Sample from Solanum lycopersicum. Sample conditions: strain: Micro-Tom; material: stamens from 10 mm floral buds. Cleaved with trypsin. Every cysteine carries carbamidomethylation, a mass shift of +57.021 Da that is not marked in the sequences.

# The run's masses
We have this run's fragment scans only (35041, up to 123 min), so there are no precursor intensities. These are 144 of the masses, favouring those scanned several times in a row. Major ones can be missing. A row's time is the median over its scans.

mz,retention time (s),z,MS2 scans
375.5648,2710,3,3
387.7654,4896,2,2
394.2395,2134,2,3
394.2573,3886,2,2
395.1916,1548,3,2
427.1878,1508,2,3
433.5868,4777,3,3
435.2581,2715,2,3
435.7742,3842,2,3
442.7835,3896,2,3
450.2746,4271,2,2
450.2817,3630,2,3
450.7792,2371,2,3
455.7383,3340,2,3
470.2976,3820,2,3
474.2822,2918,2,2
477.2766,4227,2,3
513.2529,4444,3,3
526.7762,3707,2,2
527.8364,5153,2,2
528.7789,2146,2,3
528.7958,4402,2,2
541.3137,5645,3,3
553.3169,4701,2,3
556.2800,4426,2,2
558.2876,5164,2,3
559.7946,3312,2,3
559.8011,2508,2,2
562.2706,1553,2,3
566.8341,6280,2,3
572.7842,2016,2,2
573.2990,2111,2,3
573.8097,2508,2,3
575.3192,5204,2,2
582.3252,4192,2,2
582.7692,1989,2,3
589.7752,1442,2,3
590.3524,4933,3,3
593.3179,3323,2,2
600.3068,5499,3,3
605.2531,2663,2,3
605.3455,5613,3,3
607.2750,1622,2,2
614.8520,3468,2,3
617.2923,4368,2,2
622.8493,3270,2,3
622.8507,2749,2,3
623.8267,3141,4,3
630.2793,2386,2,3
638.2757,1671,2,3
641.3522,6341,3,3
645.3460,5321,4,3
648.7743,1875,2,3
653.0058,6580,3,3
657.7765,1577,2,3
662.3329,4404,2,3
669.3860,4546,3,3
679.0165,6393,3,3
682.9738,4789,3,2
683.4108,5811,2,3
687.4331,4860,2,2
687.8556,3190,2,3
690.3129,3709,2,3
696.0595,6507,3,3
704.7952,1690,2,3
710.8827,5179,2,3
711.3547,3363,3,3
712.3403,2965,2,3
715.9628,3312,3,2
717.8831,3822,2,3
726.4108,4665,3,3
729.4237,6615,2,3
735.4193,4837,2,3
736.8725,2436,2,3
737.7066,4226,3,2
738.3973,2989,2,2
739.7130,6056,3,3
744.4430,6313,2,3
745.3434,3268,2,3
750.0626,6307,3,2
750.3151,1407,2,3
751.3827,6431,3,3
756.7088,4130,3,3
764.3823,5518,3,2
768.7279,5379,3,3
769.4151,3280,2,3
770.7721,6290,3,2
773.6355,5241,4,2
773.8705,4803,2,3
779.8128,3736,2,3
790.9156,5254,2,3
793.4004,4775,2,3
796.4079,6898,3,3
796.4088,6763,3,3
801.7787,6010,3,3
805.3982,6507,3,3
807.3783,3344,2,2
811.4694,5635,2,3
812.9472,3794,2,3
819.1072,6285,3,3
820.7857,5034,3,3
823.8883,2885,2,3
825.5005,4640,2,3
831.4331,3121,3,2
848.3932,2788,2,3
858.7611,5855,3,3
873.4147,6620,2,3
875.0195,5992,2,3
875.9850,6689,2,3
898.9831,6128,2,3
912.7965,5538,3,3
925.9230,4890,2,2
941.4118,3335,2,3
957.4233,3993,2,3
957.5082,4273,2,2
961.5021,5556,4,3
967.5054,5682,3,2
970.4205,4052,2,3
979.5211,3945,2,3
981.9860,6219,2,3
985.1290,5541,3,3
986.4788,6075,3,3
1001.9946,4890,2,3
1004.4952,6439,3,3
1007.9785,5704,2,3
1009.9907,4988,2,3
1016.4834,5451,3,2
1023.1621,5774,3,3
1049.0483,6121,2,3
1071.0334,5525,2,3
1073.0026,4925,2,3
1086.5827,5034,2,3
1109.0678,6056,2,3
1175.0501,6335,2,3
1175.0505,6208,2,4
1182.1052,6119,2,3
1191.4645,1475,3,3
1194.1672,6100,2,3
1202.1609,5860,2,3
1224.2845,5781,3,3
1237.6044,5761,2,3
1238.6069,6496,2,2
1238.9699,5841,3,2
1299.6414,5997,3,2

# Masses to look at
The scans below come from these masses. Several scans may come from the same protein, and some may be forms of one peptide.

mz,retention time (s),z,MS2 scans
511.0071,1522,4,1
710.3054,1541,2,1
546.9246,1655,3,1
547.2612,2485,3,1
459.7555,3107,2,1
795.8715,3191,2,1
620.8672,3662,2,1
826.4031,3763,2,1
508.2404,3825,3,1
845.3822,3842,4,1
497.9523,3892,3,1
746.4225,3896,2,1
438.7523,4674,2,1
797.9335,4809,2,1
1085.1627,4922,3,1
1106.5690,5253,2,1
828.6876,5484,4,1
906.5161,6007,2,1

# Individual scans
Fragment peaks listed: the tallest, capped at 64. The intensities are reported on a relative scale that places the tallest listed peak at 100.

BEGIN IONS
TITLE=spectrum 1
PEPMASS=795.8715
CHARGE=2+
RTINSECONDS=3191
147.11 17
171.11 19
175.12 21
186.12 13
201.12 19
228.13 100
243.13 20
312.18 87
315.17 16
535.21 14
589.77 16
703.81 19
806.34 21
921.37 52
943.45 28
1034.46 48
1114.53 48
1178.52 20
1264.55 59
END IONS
Sequence: LNVTEIDTYDDHR
ID confidence: 0.99
Source protein: 3-phosphoshikimate 1-carboxyvinyltransferase, chloroplastic (P10748)
Ion assignments:
175.12: y1
201.12: int VT
228.13: b2
243.13: int EI
312.18: y2
315.17: int NVT
806.34: y6
921.37: y7
1034.46: y8
1264.55: y10

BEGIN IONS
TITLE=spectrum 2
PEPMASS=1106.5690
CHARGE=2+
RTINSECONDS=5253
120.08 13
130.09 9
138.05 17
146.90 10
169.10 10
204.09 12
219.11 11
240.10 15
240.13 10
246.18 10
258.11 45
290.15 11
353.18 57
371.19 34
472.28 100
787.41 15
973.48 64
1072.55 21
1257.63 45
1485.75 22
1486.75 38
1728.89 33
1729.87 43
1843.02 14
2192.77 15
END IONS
Sequence: EQLLGSVDINAVGESLDPEVK
ID confidence: 0.99
Source protein: Rho GDP-dissociation inhibitor 1 (LOC101261404, A0A3Q7G1D5)
Ion assignments:
130.09: y1-NH3
240.10: b2-H2O
246.18: y2
258.11: b2
353.18: b3-H2O
371.19: b3
472.28: y4
787.41: y7
973.48: y9
1072.55: y10
1257.63: y12
1485.75: y14
1486.75: y14 iso1
1728.89: y17

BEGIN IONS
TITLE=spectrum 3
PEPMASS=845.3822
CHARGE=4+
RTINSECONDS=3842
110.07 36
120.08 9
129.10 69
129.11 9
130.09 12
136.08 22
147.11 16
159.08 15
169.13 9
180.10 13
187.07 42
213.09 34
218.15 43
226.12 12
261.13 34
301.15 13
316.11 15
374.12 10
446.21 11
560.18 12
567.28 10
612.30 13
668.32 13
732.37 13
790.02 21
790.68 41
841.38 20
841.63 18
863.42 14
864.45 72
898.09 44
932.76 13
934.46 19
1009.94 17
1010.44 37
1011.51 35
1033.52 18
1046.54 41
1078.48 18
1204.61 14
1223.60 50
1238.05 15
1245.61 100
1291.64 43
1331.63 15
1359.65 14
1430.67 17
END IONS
Sequence: DAEEDKPSLMPDREQYNHPDFPVTYADAK
ID confidence: 0.90
Source protein: YTH domain-containing family protein (LOC101253713, A0A3Q7ED53)
Ion assignments:
110.07: imm H
120.08: imm F
129.10: y1-H2O
130.09: y1-NH3
136.08: imm Y
147.11: y1
159.08: a2
187.07: b2
218.15: y2
316.11: b3
374.12: int EED
560.18: b5
567.28: y5
612.30: y11 2+
668.32: y6
790.02: b20 3+
864.45: y8
1009.94: b17 2+
1010.44: b17 2+ iso1
1011.51: y9
1078.48: b18 2+
1223.60: y11

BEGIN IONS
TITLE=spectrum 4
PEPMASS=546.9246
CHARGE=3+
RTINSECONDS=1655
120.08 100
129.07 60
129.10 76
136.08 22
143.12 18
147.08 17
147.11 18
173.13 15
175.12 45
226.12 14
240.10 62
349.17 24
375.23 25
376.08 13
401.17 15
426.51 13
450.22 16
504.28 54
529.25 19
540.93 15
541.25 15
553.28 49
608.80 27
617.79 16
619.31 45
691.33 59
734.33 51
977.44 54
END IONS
Sequence: EQFEKDKDDESLR
ID confidence: 0.99
Source protein: Rho GDP-dissociation inhibitor 1 (LOC101261404, A0A3Q7G1D5)
Ion assignments:
120.08: imm F
175.12: y1
240.10: b2-H2O
375.23: y3
504.28: y4
540.93: parent-H2O 3+
541.25: parent-NH3 3+
553.28: y9 2+
608.80: y10-H2O 2+
617.79: y10 2+
619.31: y5
691.33: y11 2+
734.33: y6
977.44: y8

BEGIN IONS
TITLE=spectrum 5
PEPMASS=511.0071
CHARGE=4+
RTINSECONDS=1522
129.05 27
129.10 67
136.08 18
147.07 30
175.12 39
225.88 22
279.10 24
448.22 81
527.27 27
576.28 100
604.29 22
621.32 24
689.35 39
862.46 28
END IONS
Sequence: KKPSGNPTDGANGQLQSADR
ID confidence: 0.90
Source protein: YTH domain-containing family protein (LOC101253713, A0A3Q7ED53)
Ion assignments:
129.10: b2 2+
175.12: y1
448.22: y4
527.27: b11 2+
576.28: y5
604.29: b13-NH3 2+
689.35: y6

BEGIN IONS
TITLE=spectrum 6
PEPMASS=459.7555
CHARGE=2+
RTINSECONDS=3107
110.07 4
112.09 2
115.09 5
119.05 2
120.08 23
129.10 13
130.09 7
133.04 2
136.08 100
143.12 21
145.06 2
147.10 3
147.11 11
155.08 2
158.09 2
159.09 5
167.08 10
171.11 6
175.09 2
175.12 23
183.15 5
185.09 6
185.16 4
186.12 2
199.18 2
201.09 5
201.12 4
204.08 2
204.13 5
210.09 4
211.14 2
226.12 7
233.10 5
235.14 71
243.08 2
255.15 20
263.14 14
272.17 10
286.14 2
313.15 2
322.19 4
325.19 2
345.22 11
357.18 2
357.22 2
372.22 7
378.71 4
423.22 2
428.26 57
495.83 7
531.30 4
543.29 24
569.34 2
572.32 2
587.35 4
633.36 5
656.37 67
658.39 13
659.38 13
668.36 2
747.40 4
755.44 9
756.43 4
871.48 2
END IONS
Sequence: YVLDGVPR
ID confidence: 0.99
Source protein: 3-phosphoshikimate 1-carboxyvinyltransferase, chloroplastic (P10748)
Ion assignments:
112.09: imm R-NH3
136.08: imm Y
158.09: y1-NH3
175.12: y1
235.14: a2
255.15: y2-NH3
263.14: b2
272.17: y2
286.14: int LDG
428.26: y4
543.29: y5
656.37: y6
755.44: y7

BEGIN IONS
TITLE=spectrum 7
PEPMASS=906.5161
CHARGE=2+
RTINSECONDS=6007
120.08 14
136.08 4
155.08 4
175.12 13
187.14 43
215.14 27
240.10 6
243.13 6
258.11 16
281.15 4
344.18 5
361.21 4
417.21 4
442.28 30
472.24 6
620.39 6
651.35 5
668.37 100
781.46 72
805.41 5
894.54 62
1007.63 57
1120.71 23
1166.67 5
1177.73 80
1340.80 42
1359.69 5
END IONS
Sequence: TLEQYGLLILPEGPLR
ID confidence: 0.99
Source protein: low-specificity L-threonine aldolase (LOC101247807, A0A3Q7FWX0)
Ion assignments:
136.08: imm Y
155.08: int GP
175.12: y1
187.14: a2
215.14: b2
240.10: int EQ-H2O
243.13: int LE
258.11: int EQ
344.18: b3
442.28: y4
472.24: b4
668.37: y6
781.46: y7
805.41: b7
894.54: y8
1007.63: y9
1120.71: y10
1177.73: y11
1340.80: y12

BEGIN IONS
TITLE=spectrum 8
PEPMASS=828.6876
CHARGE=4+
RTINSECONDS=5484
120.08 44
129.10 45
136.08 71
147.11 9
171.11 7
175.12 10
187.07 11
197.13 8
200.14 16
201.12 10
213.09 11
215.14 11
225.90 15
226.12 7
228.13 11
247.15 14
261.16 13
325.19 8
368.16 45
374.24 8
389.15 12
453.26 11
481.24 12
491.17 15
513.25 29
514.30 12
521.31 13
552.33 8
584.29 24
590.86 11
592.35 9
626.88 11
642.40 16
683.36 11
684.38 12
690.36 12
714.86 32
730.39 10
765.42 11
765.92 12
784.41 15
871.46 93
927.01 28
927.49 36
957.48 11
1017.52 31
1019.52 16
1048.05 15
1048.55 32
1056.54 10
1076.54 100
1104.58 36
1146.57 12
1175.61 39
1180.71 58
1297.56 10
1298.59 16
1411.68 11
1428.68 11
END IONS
Sequence: KSEEEIQLFLGNAGTAMRPLTAAVTVAGGHSR
ID confidence: 0.90
Source protein: 3-phosphoshikimate 1-carboxyvinyltransferase, chloroplastic (P10748)
Ion assignments:
120.08: imm F
175.12: y1
228.13: int VAG
513.25: y5
584.29: y6
683.36: y7
730.39: b13 2+
784.41: y8
927.01: y19 2+
957.48: b8
1017.52: b30 3+
1019.52: y21 2+
1048.05: y22 2+
1048.55: y22 2+ iso1
1104.58: b9

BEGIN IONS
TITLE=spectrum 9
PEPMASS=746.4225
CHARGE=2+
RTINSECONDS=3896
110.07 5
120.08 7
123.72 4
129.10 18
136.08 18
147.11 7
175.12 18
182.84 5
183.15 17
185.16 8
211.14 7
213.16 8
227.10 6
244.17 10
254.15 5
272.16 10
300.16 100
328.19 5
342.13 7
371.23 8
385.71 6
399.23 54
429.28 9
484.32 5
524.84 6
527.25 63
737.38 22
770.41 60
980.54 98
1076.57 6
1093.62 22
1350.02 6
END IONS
Sequence: ADIVLPIPEDGKPK
ID confidence: 0.99
Source protein: Rho GDP-dissociation inhibitor 1 (LOC101261404, A0A3Q7G1D5)
Ion assignments:
129.10: y1-H2O
147.11: y1
183.15: int LP-CO
185.16: int IV-CO
211.14: int LP
213.16: int IV
227.10: int PE
244.17: y2
272.16: a3
300.16: b3
328.19: int DIV
342.13: int PED
371.23: a4
385.71: y7 2+
399.23: b4
429.28: y4
527.25: int PEDGK
770.41: y7
980.54: y9
1093.62: y10

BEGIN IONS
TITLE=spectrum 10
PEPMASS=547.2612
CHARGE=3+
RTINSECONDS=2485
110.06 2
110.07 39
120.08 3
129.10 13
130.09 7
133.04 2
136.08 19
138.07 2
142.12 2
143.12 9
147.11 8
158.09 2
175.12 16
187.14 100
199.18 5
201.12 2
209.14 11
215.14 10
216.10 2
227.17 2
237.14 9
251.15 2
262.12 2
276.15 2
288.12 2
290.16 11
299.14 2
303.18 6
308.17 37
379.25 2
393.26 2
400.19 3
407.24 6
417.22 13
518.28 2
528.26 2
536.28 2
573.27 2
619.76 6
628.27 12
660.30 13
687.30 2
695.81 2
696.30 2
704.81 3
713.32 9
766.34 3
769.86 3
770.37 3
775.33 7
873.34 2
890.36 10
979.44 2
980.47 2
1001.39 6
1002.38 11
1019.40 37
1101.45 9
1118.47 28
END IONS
Sequence: TLGLHVEDDNENQR
ID confidence: 0.99
Source protein: 3-phosphoshikimate 1-carboxyvinyltransferase, chloroplastic (P10748)
Ion assignments:
110.07: imm H
158.09: y1-NH3
175.12: y1
187.14: a2
209.14: int HV-CO
215.14: b2
237.14: int HV
251.15: int LH
303.18: y2
308.17: int GLH
400.19: y3-NH3
407.24: int GLHV
417.22: y3
528.26: y4-H2O
619.76: y10-NH3 2+
628.27: y10 2+
660.30: y5
704.81: y12-NH3 2+
713.32: y12 2+
769.86: y13 2+
775.33: y6
873.34: y7-NH3
890.36: y7
980.47: b9
1001.39: y8-H2O
1002.38: y8-NH3
1019.40: y8
1101.45: y9-NH3
1118.47: y9

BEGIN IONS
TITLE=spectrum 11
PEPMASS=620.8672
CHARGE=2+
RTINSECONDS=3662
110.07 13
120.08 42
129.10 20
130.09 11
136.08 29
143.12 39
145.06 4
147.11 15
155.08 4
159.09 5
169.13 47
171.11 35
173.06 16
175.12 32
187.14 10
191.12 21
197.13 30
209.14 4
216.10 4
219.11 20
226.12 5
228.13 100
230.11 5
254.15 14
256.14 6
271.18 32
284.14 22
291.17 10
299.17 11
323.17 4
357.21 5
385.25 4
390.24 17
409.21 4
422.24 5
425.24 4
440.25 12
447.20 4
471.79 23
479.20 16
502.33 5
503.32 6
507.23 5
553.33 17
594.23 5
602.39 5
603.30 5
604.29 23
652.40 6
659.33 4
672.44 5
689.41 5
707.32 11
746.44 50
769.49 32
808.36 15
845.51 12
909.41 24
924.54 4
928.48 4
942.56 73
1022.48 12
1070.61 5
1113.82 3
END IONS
Sequence: GLGAPVGSVIVGSK
ID confidence: 0.99
Source protein: low-specificity L-threonine aldolase (LOC101247807, A0A3Q7FWX0)
Ion assignments:
129.10: y1-H2O
130.09: y1-NH3
143.12: a2
145.06: int GS
147.11: y1
169.13: int PV-CO
171.11: b2
197.13: int PV
226.12: int GAP
228.13: b3
254.15: int PVG
271.18: a4
291.17: y3
299.17: b4
357.21: int GSVI
390.24: y4
440.25: int PVGSV
471.79: y10 2+
503.32: y5
553.33: int PVGSVI
602.39: y6
689.41: y7
746.44: y8
845.51: y9
924.54: y10-H2O
942.56: y10
1070.61: y12
Probable co-eluting peptide: AFLTTLDGSCR, 2+, precursor 620.80. Ions: y1 175.12, b2 219.11, y4 479.20, y5 594.23, y6 707.32, y7 808.36, y8 909.41

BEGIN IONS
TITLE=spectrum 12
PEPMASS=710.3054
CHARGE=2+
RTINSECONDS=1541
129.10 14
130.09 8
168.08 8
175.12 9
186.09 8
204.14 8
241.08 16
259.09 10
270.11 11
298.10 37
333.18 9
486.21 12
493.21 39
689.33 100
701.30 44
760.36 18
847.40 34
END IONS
Sequence: QGEEESAPVCEGK
ID confidence: 0.99
Source protein: Rho GDP-dissociation inhibitor 1 (LOC101261404, A0A3Q7G1D5)
Ion assignments:
129.10: y1-H2O
130.09: y1-NH3
168.08: b2-H2O
186.09: b2
204.14: y2
241.08: int EE-H2O
259.09: int EE
298.10: b3-NH3
333.18: y3
486.21: int PVCE
493.21: y4
689.33: y6
701.30: parent-H2O 2+
760.36: y7
847.40: y8

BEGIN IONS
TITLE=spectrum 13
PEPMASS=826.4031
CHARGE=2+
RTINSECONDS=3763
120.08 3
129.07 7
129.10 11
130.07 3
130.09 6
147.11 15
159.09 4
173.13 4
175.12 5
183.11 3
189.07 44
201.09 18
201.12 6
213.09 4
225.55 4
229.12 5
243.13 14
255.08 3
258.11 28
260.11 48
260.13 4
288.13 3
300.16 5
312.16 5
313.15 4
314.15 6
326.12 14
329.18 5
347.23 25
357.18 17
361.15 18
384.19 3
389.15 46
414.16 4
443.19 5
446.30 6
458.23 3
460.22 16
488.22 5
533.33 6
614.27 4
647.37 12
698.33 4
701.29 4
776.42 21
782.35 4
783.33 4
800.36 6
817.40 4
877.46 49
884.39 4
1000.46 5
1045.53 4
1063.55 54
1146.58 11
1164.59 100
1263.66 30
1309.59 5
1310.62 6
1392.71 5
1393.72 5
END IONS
Sequence: MGAEVTWTENSVTVK
ID confidence: 0.99
Source protein: 3-phosphoshikimate 1-carboxyvinyltransferase, chloroplastic (P10748)
Ion assignments:
129.07: int GA
129.10: y1-H2O
130.09: y1-NH3
147.11: y1
159.09: imm W
173.13: int VT-CO
183.11: int VT-H2O
189.07: b2
201.09: int AE
201.12: int VT
229.12: int EV
258.11: int GAE
260.11: b3
288.13: int TW
300.16: int AEV
347.23: y3
357.18: int GAEV
361.15: a4
389.15: b4
446.30: y4
460.22: a5
488.22: b5
533.33: y5
647.37: y6
776.42: y7
817.40: parent-H2O 2+
877.46: y8
1045.53: y9-H2O
1063.55: y9
1146.58: y10-H2O
1164.59: y10
1263.66: y11
1392.71: y12

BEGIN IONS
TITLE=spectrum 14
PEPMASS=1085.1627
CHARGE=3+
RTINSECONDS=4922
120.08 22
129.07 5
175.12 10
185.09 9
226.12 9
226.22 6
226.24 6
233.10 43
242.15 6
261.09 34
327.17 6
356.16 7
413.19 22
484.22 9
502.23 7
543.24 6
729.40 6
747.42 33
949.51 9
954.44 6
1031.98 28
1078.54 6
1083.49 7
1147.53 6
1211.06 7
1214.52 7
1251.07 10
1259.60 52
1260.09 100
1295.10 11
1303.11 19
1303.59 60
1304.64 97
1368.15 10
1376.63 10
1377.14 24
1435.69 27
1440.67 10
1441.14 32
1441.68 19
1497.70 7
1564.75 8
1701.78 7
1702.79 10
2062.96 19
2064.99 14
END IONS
Sequence: EMIGAFSPQTEPYTHEMPEETTPSGIFAR
ID confidence: 0.99
Source protein: Rho GDP-dissociation inhibitor 1 (LOC101261404, A0A3Q7G1D5)
Ion assignments:
120.08: imm F
129.07: int GA
175.12: y1
185.09: int SP
226.12: int PQ
233.10: a2
242.15: int IGA
261.09: b2
327.17: int PQT
356.16: b3-H2O
413.19: b4-H2O
484.22: b5-H2O
502.23: b5
729.40: y7-H2O
747.42: y7
949.51: y9
1031.98: y18 2+
1078.54: y10
1211.06: y21 2+
1251.07: y22-NH3 2+
1259.60: y22 2+
1260.09: y22 2+ iso1
1303.11: y23 2+
1304.64: y12
1376.63: y24 2+
1377.14: y24 2+ iso1
1435.69: y13
1440.67: y26 2+
1564.75: y14
1701.78: y15
1702.79: y15 iso1
2062.96: y18

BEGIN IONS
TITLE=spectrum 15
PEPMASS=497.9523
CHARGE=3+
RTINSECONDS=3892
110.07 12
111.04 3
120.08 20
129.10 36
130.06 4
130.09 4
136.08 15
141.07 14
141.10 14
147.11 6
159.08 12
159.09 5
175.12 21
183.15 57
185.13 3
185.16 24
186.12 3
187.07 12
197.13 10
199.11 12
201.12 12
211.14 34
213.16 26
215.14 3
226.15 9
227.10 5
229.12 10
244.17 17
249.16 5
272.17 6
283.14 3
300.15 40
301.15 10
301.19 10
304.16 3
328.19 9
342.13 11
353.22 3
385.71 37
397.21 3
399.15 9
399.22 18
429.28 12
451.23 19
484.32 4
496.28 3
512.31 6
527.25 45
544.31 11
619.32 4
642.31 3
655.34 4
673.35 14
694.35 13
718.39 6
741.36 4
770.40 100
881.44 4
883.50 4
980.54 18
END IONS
Same neutral mass as scan 9, in a different charge state and at about the same time. Shared peaks include scan 9's b3, b4, y1, y2, y4, y7, y7 2+ and y9.
Sequence: ADIVLPIPEDGKPK
ID confidence: 0.99
Source protein: Rho GDP-dissociation inhibitor 1 (LOC101261404, A0A3Q7G1D5)
Ion assignments:
129.10: y1-H2O
130.09: y1-NH3
147.11: y1
159.08: a2
187.07: b2
226.15: y2-H2O
244.17: y2
300.15: b3
301.15: int DGK
328.19: int DIV
342.13: int PED
385.71: y7 2+
399.15: int PEDG
399.22: b4
429.28: y4
484.32: a5
512.31: b5
527.25: int PEDGK
544.31: y5
655.34: y6-H2O
673.35: y6
770.40: y7
980.54: y9

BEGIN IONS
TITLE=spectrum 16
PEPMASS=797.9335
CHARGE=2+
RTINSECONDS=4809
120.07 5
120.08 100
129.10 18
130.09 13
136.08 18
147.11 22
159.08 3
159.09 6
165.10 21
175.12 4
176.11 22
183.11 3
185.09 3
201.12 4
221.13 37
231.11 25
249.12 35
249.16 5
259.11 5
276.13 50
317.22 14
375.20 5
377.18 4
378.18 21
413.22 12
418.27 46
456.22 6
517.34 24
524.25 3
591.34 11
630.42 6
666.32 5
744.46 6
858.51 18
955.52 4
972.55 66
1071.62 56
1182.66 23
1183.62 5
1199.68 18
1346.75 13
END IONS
Sequence: FTFQVNNNIVTGLK
ID confidence: 0.99
Source protein: Rho GDP-dissociation inhibitor 1 (LOC101261404, A0A3Q7G1D5)
Ion assignments:
120.08: imm F
129.10: y1-H2O
130.09: y1-NH3
147.11: y1
159.08: int TG
183.11: int VT-H2O
201.12: int VT
221.13: a2
231.11: b2-H2O
249.12: b2
276.13: int FQ
317.22: y3
375.20: int FQV
377.18: int TFQ
378.18: b3-H2O
418.27: y4
456.22: int QVNN
517.34: y5
524.25: b4
591.34: y11-H2O 2+
630.42: y6
744.46: y7
858.51: y8
955.52: y9-NH3
972.55: y9
1071.62: y10
1182.66: y11-NH3
1199.68: y11
1346.75: y12

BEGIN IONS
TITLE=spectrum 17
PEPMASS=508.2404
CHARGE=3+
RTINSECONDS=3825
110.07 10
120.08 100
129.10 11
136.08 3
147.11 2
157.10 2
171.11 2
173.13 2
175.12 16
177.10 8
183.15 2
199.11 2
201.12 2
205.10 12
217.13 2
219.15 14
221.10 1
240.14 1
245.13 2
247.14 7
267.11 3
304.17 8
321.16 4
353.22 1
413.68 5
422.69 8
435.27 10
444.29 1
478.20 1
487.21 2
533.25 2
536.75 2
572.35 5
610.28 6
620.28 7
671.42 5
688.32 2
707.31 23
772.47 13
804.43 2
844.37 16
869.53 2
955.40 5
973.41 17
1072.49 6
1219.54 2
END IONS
Sequence: FGVFVEHSSGWDR
ID confidence: 0.99
Source protein: 3-phosphoshikimate 1-carboxyvinyltransferase, chloroplastic (P10748)
Ion assignments:
110.07: imm H
120.08: imm F
129.10: int GV-CO
157.10: int GV
175.12: y1
177.10: a2
205.10: b2
219.15: int VF-CO
247.14: int VF
267.11: int EH
304.17: b3
413.68: y7-H2O 2+
422.69: y7 2+
478.20: y8-H2O 2+
487.21: y8 2+
533.25: y4
536.75: y9 2+
610.28: y10 2+
620.28: y5
688.32: y12 2+
707.31: y6
844.37: y7
955.40: y8-H2O
973.41: y8
1072.49: y9
1219.54: y10

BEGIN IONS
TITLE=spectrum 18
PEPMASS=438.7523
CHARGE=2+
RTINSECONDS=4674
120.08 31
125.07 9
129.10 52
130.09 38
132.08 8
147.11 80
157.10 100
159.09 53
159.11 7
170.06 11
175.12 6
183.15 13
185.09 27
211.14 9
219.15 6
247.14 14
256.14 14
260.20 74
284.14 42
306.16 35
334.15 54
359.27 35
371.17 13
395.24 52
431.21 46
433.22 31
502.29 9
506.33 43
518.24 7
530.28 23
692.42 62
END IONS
Sequence: SPWFVLK
ID confidence: 0.99
Source protein: Rho GDP-dissociation inhibitor 1 (LOC101261404, A0A3Q7G1D5)
Ion assignments:
120.08: imm F
129.10: y1-H2O
130.09: y1-NH3
147.11: y1
157.10: a2
159.09: imm W
185.09: b2
219.15: int FV-CO
247.14: int FV
256.14: int PW-CO
260.20: y2
284.14: int PW
306.16: int WF-CO
334.15: int WF
359.27: y3
371.17: b3
395.24: y6 2+
431.21: int PWF
433.22: int WFV
506.33: y4
518.24: b4
530.28: int PWFV
692.42: y5

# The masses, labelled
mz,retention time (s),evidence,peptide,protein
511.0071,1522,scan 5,KKPSGNPTDGANGQLQSADR,YTH domain-containing family protein (A0A3Q7ED53)
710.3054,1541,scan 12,QGEEESAPVCEGK,Rho GDP-dissociation inhibitor 1 (A0A3Q7G1D5)
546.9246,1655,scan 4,EQFEKDKDDESLR,Rho GDP-dissociation inhibitor 1 (A0A3Q7G1D5)
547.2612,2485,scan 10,TLGLHVEDDNENQR,"3-phosphoshikimate 1-carboxyvinyltransferase, chloroplastic (P10748)"
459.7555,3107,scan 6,YVLDGVPR,"3-phosphoshikimate 1-carboxyvinyltransferase, chloroplastic (P10748)"
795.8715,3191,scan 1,LNVTEIDTYDDHR,"3-phosphoshikimate 1-carboxyvinyltransferase, chloroplastic (P10748)"
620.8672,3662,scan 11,GLGAPVGSVIVGSK,low-specificity L-threonine aldolase (A0A3Q7FWX0)
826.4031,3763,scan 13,MGAEVTWTENSVTVK,"3-phosphoshikimate 1-carboxyvinyltransferase, chloroplastic (P10748)"
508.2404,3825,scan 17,FGVFVEHSSGWDR,"3-phosphoshikimate 1-carboxyvinyltransferase, chloroplastic (P10748)"
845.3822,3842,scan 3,DAEEDKPSLMPDREQYNHPDFPVTYADAK,YTH domain-containing family protein (A0A3Q7ED53)
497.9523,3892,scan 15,ADIVLPIPEDGKPK,Rho GDP-dissociation inhibitor 1 (A0A3Q7G1D5)
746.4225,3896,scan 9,ADIVLPIPEDGKPK,Rho GDP-dissociation inhibitor 1 (A0A3Q7G1D5)
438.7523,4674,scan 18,SPWFVLK,Rho GDP-dissociation inhibitor 1 (A0A3Q7G1D5)
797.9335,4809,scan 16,FTFQVNNNIVTGLK,Rho GDP-dissociation inhibitor 1 (A0A3Q7G1D5)
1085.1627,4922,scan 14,EMIGAFSPQTEPYTHEMPEETTPSGIFAR,Rho GDP-dissociation inhibitor 1 (A0A3Q7G1D5)
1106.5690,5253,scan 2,EQLLGSVDINAVGESLDPEVK,Rho GDP-dissociation inhibitor 1 (A0A3Q7G1D5)
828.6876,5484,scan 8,KSEEEIQLFLGNAGTAMRPLTAAVTVAGGHSR,"3-phosphoshikimate 1-carboxyvinyltransferase, chloroplastic (P10748)"
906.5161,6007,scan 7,TLEQYGLLILPEGPLR,low-specificity L-threonine aldolase (A0A3Q7FWX0)

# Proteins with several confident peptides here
- Scans 1, 6, 8, 10, 13 and 17: 6 peptides of 3-phosphoshikimate 1-carboxyvinyltransferase, chloroplastic (P10748). These scans cover residues 136-149, 164-203, 296-308, 369-383 and 468-480 of its 520 residues.
- Scans 2, 4, 9, 12, 14, 15, 16 and 18: 7 peptides of Rho GDP-dissociation inhibitor 1 (LOC101261404, A0A3Q7G1D5). These scans cover residues 9-21, 75-87, 91-111, 123-143, 152-165 and 182-210 of its 243 residues.
- Scans 3 and 5: 2 peptides of YTH domain-containing family protein (LOC101253713, A0A3Q7ED53). These scans cover residues 34-53 and 419-447 of its 706 residues.
- Scans 7 and 11: 2 peptides of low-specificity L-threonine aldolase (LOC101247807, A0A3Q7FWX0). These scans cover residues 208-221 and 309-324 of its 359 residues.